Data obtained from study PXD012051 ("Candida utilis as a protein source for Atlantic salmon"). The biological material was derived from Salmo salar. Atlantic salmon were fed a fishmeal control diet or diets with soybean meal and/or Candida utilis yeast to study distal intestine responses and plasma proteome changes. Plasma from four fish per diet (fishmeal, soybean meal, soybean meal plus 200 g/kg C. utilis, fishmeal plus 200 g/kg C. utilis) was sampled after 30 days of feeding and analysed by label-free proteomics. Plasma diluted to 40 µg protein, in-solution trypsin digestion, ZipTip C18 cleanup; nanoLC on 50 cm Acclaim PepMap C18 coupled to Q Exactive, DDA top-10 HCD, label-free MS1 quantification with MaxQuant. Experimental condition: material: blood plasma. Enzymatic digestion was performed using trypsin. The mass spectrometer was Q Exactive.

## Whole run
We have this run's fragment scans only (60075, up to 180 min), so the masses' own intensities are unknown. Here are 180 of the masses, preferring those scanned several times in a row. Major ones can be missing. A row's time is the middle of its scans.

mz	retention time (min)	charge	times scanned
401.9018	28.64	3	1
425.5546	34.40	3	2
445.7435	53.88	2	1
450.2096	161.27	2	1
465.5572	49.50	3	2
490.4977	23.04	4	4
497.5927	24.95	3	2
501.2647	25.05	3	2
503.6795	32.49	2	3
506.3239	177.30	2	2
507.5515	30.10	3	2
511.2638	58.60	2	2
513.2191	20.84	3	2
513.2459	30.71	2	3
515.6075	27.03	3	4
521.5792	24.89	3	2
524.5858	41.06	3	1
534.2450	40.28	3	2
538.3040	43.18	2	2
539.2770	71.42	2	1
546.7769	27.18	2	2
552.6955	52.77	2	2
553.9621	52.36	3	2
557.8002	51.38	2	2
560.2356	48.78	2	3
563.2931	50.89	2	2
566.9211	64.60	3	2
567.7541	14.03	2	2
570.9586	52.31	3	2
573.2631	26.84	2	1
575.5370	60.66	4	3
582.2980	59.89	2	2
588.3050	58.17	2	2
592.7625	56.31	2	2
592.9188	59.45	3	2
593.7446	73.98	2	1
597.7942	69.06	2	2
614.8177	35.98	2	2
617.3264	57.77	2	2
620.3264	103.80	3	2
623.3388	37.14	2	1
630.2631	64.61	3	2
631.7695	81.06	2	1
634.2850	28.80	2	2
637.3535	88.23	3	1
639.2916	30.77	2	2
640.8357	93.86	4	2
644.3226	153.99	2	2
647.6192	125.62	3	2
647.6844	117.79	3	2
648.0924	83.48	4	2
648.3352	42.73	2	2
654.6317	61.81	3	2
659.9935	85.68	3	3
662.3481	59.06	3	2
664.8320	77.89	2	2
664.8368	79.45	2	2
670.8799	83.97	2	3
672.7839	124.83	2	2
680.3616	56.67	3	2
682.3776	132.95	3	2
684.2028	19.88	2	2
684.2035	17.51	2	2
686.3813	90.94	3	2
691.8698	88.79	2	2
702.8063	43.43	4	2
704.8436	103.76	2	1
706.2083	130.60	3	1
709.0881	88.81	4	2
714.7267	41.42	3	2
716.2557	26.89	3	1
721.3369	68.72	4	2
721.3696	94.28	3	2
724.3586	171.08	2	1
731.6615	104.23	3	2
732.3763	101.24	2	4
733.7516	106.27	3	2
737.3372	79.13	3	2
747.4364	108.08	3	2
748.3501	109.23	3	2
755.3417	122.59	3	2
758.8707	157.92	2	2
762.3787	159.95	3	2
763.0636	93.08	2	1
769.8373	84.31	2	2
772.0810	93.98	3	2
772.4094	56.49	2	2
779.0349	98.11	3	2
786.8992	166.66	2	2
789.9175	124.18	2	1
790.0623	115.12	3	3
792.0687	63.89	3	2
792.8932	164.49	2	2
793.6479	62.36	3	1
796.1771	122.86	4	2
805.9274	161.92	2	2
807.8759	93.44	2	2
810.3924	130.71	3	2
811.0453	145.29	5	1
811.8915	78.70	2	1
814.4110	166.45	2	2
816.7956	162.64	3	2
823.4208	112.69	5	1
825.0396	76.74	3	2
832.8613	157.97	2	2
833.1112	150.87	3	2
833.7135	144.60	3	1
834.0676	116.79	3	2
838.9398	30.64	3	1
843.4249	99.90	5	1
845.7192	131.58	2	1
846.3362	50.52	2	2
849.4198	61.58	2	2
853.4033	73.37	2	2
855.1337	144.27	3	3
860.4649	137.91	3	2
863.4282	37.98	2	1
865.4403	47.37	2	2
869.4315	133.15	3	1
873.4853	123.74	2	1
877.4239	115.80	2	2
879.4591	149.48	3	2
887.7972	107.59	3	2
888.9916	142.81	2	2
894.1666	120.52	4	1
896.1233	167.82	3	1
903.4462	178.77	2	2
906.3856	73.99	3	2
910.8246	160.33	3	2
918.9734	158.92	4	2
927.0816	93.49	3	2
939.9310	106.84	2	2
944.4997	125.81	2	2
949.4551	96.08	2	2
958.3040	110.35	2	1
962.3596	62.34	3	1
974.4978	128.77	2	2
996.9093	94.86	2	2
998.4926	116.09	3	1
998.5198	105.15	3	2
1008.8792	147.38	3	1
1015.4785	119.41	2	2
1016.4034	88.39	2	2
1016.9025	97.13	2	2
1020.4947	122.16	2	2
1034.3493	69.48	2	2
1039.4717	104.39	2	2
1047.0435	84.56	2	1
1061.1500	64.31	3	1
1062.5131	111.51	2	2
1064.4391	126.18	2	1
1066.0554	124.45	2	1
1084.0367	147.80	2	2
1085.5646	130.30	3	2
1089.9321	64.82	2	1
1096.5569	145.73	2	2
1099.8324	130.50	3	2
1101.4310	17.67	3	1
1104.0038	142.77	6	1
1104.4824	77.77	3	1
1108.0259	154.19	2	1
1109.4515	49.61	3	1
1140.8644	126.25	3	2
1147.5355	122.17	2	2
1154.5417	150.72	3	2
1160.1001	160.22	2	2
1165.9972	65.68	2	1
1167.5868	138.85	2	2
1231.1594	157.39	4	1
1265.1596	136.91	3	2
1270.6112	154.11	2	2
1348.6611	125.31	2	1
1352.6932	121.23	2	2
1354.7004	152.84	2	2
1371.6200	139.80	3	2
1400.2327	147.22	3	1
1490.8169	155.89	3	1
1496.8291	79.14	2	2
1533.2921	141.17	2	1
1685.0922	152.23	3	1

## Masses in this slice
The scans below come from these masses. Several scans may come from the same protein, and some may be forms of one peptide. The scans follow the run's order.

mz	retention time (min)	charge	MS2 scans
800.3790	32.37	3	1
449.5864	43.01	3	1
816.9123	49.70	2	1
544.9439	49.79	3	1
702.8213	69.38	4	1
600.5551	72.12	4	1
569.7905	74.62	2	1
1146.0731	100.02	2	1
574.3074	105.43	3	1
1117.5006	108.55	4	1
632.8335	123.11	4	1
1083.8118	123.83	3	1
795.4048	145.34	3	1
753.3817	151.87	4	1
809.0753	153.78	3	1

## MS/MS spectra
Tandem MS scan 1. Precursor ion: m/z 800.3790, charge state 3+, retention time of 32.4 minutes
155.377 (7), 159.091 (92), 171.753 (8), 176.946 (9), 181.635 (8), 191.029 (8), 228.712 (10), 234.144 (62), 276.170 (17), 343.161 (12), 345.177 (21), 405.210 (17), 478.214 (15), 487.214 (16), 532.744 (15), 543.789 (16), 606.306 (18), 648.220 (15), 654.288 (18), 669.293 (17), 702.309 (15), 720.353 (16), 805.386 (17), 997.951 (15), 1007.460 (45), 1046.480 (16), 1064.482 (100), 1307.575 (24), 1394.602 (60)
Best match: FKEGQQSTVSGWGGTENKDESK - high, 99%
Fragment assignments: 234.144: y2; 478.214: y4; 606.306: y5; 720.353: y6; 1007.460: y9; 1064.482: y10; 532.744: y10^2+; 1307.575: y12; 654.288: y12^2+; 1394.602: y13; 997.951: y19^2+; 276.170: b2; 405.210: b3; 805.386: b7; 345.177: y3-H2O; 1046.480: y10-H2O; 487.214: int(ENKD); 159.091: W immonium

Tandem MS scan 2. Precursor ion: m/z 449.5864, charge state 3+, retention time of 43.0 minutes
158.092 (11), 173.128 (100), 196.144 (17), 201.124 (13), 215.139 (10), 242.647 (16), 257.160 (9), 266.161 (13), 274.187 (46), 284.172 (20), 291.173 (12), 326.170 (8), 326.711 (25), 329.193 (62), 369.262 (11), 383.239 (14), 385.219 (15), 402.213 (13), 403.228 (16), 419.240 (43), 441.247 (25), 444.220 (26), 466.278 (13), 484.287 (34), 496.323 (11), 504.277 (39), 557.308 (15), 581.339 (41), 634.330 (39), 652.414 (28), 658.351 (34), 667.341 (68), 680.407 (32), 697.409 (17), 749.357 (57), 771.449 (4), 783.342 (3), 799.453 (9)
Best match: VLRDPVYTEVR - high, 99%
Fragment assignments: 274.187: y2; 403.228: y3; 504.277: y4; 667.341: y5; 369.262: b3; 484.287: b4; 242.647: b4^2+; 581.339: b5; 291.173: b5^2+; 680.407: b6; 158.092: y1-NH3; 257.160: y2-NH3; 385.219: y3-H2O; 466.278: b4-H2O; 652.414: a6

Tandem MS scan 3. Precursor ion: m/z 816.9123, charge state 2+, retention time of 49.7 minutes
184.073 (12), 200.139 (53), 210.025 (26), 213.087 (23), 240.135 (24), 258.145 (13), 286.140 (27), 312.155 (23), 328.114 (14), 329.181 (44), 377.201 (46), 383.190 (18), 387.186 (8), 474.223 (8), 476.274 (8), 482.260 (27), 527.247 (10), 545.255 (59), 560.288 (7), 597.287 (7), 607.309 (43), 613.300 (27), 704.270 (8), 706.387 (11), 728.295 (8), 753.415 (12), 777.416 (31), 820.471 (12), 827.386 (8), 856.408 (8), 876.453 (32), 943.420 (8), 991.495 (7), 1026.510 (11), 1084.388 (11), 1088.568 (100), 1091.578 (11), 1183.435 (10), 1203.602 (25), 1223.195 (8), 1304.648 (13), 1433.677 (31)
Best match: AKETDPDVAVMVTEK - high, 99%
Fragment assignments: 377.201: y3; 476.274: y4; 607.309: y5; 706.387: y6; 777.416: y7; 991.495: y9; 1088.568: y10; 1203.602: y11; 1304.648: y12; 1433.677: y13; 200.139: b2; 329.181: b3; 545.255: b5; 856.408: b8; 1026.510: b10; 258.145: y2-H2O; 312.155: b3-NH3; 527.247: b5-H2O; 213.087: int(DP); 286.140: int(DVA); 328.114: int(DPD); 383.190: int(PDVA); 482.260: int(PDVAV); 613.300: int(PDVAVM)

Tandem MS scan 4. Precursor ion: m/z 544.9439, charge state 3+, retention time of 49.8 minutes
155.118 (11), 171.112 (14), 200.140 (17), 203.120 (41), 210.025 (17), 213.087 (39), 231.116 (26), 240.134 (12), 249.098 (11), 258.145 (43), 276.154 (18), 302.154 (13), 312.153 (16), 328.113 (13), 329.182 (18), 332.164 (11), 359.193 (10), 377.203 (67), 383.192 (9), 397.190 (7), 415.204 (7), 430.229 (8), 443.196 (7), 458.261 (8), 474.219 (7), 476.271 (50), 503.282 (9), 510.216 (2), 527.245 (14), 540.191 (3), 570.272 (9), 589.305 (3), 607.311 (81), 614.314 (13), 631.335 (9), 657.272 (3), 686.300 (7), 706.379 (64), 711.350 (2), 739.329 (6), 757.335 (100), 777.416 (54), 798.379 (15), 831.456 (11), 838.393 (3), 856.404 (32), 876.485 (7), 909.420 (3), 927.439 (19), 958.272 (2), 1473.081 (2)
Same neutral mass as scan 3, in a different charge state and at about the same time. The peaks in common include scan 3's b2, b3, b8, y3, y4, y5, y6 and y7.
Best match: AKETDPDVAVMVTEK - high, 99%
Fragment assignments: 276.154: y2; 377.203: y3; 476.271: y4; 607.311: y5; 706.379: y6; 777.416: y7; 876.485: y8; 200.140: b2; 329.182: b3; 430.229: b4; 757.335: b7; 856.404: b8; 927.439: b9; 258.145: y2-H2O; 359.193: y3-H2O; 458.261: y4-H2O; 589.305: y5-H2O; 312.153: b3-NH3; 527.245: b5-H2O; 739.329: b7-H2O; 838.393: b8-H2O; 570.272: b11-H2O^2+; 171.112: int(VA); 203.120: int(VM-CO); 213.087: int(DP); 231.116: int(VM); 302.154: int(AVM); 328.113: int(DPD); 332.164: int(MVT); 383.192: int(PDVA); 474.219: int(KETD)

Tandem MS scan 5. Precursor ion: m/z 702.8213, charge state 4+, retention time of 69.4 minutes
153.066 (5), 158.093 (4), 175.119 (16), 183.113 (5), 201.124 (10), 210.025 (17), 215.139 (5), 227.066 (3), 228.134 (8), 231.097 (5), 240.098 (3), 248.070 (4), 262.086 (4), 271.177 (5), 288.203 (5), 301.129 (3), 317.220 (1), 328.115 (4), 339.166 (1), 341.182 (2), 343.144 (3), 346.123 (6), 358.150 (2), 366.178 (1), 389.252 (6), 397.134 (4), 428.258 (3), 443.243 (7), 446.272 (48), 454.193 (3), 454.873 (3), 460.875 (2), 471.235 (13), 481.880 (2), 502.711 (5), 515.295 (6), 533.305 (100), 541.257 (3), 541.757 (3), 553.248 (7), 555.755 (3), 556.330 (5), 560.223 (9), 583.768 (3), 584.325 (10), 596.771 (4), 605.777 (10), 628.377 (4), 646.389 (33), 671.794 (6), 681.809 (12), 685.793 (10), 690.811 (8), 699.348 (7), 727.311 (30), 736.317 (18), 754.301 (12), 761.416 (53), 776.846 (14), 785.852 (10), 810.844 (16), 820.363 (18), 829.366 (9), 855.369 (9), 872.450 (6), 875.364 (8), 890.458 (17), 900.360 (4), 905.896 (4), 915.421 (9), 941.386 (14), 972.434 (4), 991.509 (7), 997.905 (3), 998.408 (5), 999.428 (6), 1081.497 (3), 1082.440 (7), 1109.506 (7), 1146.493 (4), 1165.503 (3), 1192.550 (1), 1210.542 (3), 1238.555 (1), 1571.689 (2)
Best match: LGYHLDTDGHTC(cam)TVSC(cam)TEDLSGTLR - high, 99%
Fragment assignments: 175.119: y1; 288.203: y2; 389.252: y3; 446.272: y4; 533.305: y5; 646.389: y6; 761.416: y7; 890.458: y8; 991.509: y9; 471.235: b4; 584.325: b5; 699.348: b6; 915.421: b8; 972.434: b9; 1109.506: b10; 1210.542: b11; 605.777: b11^2+; 685.793: b12^2+; 736.317: b13^2+; 785.852: b14^2+; 829.366: b15^2+; 553.248: b15^3+; 158.093: y1-NH3; 271.177: y2-NH3; 428.258: y4-H2O; 515.295: y5-H2O; 628.377: y6-H2O; 872.450: y8-H2O; 1192.550: b11-H2O; 596.771: b11-H2O^2+; 727.311: b13-H2O^2+; 776.846: b14-H2O^2+; 820.363: b15-H2O^2+; 443.243: a4; 183.113: int(TV-H2O); 201.124: int(TV); 215.139: int(TL); 231.097: int(TE); 248.070: int(SC(cam)); 262.086: int(TC(cam)); 301.129: int(YH); 328.115: int(TED-H2O); 346.123: int(TED); 358.150: int(GYH); 366.178: int(HLD)

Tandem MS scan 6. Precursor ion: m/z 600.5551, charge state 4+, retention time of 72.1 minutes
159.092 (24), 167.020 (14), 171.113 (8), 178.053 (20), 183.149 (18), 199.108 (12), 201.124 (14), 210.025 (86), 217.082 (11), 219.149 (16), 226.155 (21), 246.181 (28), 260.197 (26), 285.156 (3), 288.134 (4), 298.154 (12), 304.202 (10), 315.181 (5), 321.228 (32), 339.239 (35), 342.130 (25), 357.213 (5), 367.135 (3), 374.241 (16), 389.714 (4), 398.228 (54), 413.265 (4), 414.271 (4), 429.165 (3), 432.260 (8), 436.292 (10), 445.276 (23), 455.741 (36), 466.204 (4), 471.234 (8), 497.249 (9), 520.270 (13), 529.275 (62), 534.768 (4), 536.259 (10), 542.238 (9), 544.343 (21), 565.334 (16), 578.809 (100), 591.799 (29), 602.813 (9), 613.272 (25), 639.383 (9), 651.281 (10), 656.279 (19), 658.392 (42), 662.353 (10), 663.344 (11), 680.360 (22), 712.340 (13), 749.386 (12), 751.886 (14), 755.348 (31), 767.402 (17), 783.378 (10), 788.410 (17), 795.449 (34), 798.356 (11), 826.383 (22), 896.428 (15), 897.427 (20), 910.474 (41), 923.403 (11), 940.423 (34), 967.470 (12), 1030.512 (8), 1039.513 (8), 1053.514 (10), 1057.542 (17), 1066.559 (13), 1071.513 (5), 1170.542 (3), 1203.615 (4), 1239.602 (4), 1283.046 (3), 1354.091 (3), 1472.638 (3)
Best match: no confident match

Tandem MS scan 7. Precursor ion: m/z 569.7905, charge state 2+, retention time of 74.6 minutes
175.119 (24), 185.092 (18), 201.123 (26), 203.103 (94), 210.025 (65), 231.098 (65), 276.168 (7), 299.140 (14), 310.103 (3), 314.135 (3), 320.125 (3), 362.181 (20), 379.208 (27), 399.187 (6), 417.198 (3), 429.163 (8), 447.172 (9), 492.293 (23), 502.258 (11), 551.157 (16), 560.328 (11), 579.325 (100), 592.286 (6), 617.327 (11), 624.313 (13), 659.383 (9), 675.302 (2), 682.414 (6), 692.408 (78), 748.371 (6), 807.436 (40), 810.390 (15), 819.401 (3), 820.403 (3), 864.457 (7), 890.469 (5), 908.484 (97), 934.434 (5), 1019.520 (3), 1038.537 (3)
Best match: TETDISIFGR - high, 99%
Fragment assignments: 175.119: y1; 379.208: y3; 492.293: y4; 579.325: y5; 692.408: y6; 807.436: y7; 908.484: y8; 231.098: b2; 447.172: b4; 362.181: y3-NH3; 890.469: y8-H2O; 1019.520: y9-H2O; 314.135: b3-H2O; 429.163: b4-H2O; 203.103: a2; 201.123: int(IS); 417.198: int(TDIS)

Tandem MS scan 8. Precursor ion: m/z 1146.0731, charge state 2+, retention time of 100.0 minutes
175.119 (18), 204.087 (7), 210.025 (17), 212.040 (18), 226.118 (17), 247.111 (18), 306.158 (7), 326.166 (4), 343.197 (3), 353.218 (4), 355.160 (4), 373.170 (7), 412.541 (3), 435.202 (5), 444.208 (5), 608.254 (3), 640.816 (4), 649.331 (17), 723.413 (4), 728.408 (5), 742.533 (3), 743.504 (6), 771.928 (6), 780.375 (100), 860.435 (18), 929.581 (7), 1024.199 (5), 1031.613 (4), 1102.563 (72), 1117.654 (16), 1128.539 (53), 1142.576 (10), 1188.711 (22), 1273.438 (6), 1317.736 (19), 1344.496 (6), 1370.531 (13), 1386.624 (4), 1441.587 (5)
Best match: no peptide assigned

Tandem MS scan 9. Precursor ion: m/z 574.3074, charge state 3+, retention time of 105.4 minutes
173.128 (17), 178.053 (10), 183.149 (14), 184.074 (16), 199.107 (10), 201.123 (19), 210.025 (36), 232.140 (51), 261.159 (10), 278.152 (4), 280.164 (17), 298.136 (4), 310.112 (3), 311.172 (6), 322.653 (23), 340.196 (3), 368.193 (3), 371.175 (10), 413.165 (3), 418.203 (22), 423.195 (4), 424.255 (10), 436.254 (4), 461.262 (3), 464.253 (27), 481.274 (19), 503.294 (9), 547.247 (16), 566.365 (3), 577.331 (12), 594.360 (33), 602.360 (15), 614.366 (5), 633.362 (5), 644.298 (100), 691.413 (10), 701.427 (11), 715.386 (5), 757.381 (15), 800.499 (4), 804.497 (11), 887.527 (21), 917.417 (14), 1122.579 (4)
Best match: LGPNVLPIC(cam)LPEADGR - high, 99%
Fragment assignments: 232.140: y2; 418.203: y4; 547.247: y5; 644.298: y6; 322.653: y6^2+; 757.381: y7; 917.417: y8; 481.274: b5; 594.360: b6; 691.413: b7; 804.497: b8; 464.253: b5-NH3; 577.331: b6-NH3; 566.365: a6; 311.172: int(PNV); 368.193: int(GPNV); 371.175: int(PIC(cam)); 413.165: int(PEAD); 424.255: int(PNVL)

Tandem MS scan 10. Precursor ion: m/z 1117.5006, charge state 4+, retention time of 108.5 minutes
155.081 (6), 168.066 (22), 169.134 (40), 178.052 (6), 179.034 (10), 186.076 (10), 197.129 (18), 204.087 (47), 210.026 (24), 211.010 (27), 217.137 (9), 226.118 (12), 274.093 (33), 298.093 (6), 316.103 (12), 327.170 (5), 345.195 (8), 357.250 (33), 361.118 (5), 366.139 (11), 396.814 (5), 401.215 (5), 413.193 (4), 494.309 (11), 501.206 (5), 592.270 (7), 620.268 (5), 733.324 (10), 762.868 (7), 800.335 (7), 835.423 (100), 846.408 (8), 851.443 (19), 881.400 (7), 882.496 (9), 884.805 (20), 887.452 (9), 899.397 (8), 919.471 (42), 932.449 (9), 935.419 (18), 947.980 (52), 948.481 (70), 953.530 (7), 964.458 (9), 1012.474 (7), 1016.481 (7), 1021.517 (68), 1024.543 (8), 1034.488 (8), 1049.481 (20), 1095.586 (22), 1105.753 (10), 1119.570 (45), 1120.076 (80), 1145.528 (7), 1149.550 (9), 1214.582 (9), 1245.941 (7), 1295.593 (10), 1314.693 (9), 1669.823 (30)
Best match: no reliable match

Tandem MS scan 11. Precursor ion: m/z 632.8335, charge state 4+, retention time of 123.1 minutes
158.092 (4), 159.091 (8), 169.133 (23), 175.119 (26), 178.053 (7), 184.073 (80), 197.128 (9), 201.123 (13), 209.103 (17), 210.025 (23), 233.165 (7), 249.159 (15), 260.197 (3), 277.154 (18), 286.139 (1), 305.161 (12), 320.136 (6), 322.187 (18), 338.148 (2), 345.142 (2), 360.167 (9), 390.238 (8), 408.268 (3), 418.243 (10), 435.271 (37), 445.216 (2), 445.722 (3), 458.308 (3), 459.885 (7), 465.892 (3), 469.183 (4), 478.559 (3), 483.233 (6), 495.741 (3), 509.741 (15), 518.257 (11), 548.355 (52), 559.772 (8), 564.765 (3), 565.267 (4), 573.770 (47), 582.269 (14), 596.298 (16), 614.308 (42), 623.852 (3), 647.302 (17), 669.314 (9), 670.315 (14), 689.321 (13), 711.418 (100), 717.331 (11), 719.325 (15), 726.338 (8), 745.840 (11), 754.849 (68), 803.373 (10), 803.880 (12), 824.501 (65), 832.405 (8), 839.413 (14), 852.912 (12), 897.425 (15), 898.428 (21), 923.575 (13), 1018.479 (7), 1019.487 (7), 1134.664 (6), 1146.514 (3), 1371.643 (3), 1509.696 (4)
Best match: HAEMLHLGEQFTGGPVIYLLFR - high, 99%
Fragment assignments: 175.119: y1; 322.187: y2; 435.271: y3; 548.355: y4; 711.418: y5; 824.501: y6; 923.575: y7; 1134.664: y10; 209.103: b2; 338.148: b3; 469.183: b4; 582.269: b5; 719.325: b6; 360.167: b6^2+; 832.405: b7; 445.216: b8^2+; 1018.479: b9; 509.741: b9^2+; 1146.514: b10; 573.770: b10^2+; 647.302: b11^2+; 726.338: b13^2+; 754.849: b14^2+; 803.373: b15^2+; 852.912: b16^2+; 158.092: y1-NH3; 305.161: y2-NH3; 418.243: y3-NH3; 320.136: b3-H2O; 564.765: b10-H2O^2+; 565.267: b10-NH3^2+; 689.321: b12-NH3^2+; 717.331: b13-H2O^2+; 745.840: b14-H2O^2+; 169.133: int(PV-CO); 197.128: int(PV); 249.159: int(IY-CO); 277.154: int(IY); 390.238: int(IYL); 803.880: b15^2+ isotope; 1019.487: b9 isotope

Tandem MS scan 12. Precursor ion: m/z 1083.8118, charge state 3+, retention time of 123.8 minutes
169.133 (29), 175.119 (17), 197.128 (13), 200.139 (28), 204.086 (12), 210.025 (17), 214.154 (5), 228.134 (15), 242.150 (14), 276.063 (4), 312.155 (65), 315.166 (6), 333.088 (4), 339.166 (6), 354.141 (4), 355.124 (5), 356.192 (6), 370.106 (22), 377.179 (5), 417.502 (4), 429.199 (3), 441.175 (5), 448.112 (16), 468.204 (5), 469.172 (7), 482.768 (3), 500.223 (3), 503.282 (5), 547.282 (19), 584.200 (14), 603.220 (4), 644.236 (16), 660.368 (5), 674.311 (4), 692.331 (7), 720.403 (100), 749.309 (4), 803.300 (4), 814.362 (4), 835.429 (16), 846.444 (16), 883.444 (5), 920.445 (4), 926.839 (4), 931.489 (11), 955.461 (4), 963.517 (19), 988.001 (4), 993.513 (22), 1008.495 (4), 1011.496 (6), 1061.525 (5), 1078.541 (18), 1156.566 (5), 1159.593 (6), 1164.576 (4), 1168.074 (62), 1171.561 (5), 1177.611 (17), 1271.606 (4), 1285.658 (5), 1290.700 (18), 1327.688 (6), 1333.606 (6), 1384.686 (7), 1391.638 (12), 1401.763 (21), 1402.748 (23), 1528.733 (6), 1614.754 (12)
Best match: C(pyrocam)EPVDC(cam)GDPDTSSDEALQLVDKDPSTLFR - low, 40%; or another sequence or form - low, 60%
Fragment assignments: 175.119: y1; 720.403: y6; 835.429: y7; 963.517: y8; 1078.541: y9; 1177.611: y10; 1290.700: y11; 1061.525: y19^2+; 1333.606: y24^2+; 370.106: b3; 469.172: b4; 584.200: b5; 1159.593: y10-H2O; 441.175: a4; 312.155: int(PVD); 429.199: int(DEAL); 448.112: int(DC(cam)GD); 603.220: int(PDTSSD)

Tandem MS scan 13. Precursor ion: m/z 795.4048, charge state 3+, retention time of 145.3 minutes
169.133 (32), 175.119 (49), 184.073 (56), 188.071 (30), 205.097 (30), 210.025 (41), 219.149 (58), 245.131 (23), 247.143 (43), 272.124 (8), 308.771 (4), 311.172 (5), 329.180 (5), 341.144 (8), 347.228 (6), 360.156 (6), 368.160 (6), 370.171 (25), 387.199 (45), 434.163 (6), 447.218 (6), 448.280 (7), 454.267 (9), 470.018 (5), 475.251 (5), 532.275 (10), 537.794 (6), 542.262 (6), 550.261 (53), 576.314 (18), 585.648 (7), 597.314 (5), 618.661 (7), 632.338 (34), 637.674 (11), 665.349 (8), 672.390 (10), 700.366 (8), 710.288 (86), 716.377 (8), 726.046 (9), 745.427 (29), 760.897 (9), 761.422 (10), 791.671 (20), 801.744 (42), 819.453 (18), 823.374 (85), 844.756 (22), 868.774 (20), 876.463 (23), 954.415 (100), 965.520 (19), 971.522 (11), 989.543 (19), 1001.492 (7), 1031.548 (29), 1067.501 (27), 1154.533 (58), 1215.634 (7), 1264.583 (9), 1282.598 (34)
Best match: VFLDGVSVATLQSLMLC(cam)YPDR - high, 99%
Fragment assignments: 175.119: y1; 387.199: y3; 550.261: y4; 710.288: y5; 823.374: y6; 954.415: y7; 1067.501: y8; 1154.533: y9; 1282.598: y10; 247.143: b2; 475.251: b4; 532.275: b5; 370.171: y3-NH3; 1264.583: y10-H2O; 700.366: b7-H2O; 971.522: b10-H2O; 219.149: a2; 245.131: int(LM); 272.124: int(DGV); 311.172: int(LQS-H2O); 329.180: int(LQS)

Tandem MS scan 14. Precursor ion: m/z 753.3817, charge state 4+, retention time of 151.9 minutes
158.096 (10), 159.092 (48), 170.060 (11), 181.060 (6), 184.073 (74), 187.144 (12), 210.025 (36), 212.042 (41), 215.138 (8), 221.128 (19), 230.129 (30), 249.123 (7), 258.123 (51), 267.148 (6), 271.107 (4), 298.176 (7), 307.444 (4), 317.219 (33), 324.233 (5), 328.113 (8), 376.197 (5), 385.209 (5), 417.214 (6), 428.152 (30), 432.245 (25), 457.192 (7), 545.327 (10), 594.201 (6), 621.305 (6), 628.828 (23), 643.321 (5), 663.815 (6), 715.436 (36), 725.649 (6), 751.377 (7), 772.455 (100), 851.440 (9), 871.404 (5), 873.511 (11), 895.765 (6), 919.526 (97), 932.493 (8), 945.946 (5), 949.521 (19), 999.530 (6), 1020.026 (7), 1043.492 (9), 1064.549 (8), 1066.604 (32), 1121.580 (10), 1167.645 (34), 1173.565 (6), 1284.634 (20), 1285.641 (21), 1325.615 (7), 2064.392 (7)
Best match: WAITAAHVVDGYEESTLTFFGGLIDGIK - fairly high, 90%
Fragment assignments: 317.219: y3; 432.245: y4; 545.327: y5; 715.436: y7; 772.455: y8; 919.526: y9; 1066.604: y10; 1167.645: y11; 258.123: b2; 751.377: b7; 376.197: b7^2+; 949.521: b9; 1064.549: b10; 1121.580: b11; 1284.634: b12; 230.129: a2; 187.144: int(IT-CO); 215.138: int(IT); 221.128: int(TF-CO); 249.123: int(TF); 159.092: W immonium; 1285.641: b12 isotope

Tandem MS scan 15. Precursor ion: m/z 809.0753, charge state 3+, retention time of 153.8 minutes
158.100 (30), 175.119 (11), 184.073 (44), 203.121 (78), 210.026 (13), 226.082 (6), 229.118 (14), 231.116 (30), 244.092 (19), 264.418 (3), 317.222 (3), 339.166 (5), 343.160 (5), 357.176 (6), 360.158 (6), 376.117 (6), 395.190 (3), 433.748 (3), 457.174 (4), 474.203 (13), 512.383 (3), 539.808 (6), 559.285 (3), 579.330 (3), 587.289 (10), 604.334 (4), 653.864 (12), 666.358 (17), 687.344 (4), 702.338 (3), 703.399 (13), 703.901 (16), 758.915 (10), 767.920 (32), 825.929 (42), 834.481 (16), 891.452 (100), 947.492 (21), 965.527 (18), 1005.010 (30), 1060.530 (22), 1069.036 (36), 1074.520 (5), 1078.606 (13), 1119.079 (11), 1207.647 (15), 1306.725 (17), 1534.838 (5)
Best match: unidentified

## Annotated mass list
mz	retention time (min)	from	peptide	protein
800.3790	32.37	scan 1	FKEGQQSTVSGWGGTENKDESK	Mannan-binding lectin serine protease 2 (A0A1S3QWE3)
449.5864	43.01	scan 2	VLRDPVYTEVR	Zona pellucida sperm-binding protein 4 (A0A1S3MLW1)
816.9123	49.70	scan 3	AKETDPDVAVMVTEK	Mannan-binding lectin serine protease 2 (A0A1S3QWE3)
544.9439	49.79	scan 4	AKETDPDVAVMVTEK	Mannan-binding lectin serine protease 2 (A0A1S3QWE3)
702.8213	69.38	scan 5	LGYHLDTDGHTC(cam)TVSC(cam)TEDLSGTLR	Mannan-binding lectin serine protease 2 (A0A1S3QWE3)
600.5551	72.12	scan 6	not assigned	-
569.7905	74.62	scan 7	TETDISIFGR	Mannan-binding lectin serine protease 2 (A0A1S3QWE3)
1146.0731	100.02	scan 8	not assigned	-
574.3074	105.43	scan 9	LGPNVLPIC(cam)LPEADGR	Mannan-binding lectin serine protease 2 (A0A1S3QWE3)
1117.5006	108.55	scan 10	not assigned	-
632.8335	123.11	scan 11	HAEMLHLGEQFTGGPVIYLLFR	pros1
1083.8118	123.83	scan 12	C(pyrocam)EPVDC(cam)GDPDTSSDEALQLVDKDPSTLFR (only a guess)	Mannan-binding lectin serine protease 2 (A0A1S3QWE3), if the peptide is right
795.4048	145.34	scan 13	VFLDGVSVATLQSLMLC(cam)YPDR	pros1
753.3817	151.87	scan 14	WAITAAHVVDGYEESTLTFFGGLIDGIK	Mannan-binding lectin serine protease 2 (A0A1S3QWE3)
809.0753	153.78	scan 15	not assigned	-

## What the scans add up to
- Scans 1, 3, 4, 5, 7, 9 and 14: 6 peptides of Mannan-binding lectin serine protease 2 (LOC106597909, A0A1S3QWE3). These scans cover residues 161-185, 423-432, 465-507 and 541-578 of its 696 residues. Scan 12 may belong here too.
- Scans 11 and 13: 2 peptides of Vitamin K-dependent protein S (pros1, A0ABM3D9X1). These scans cover residues 298-319 and 548-568 of its 685 residues.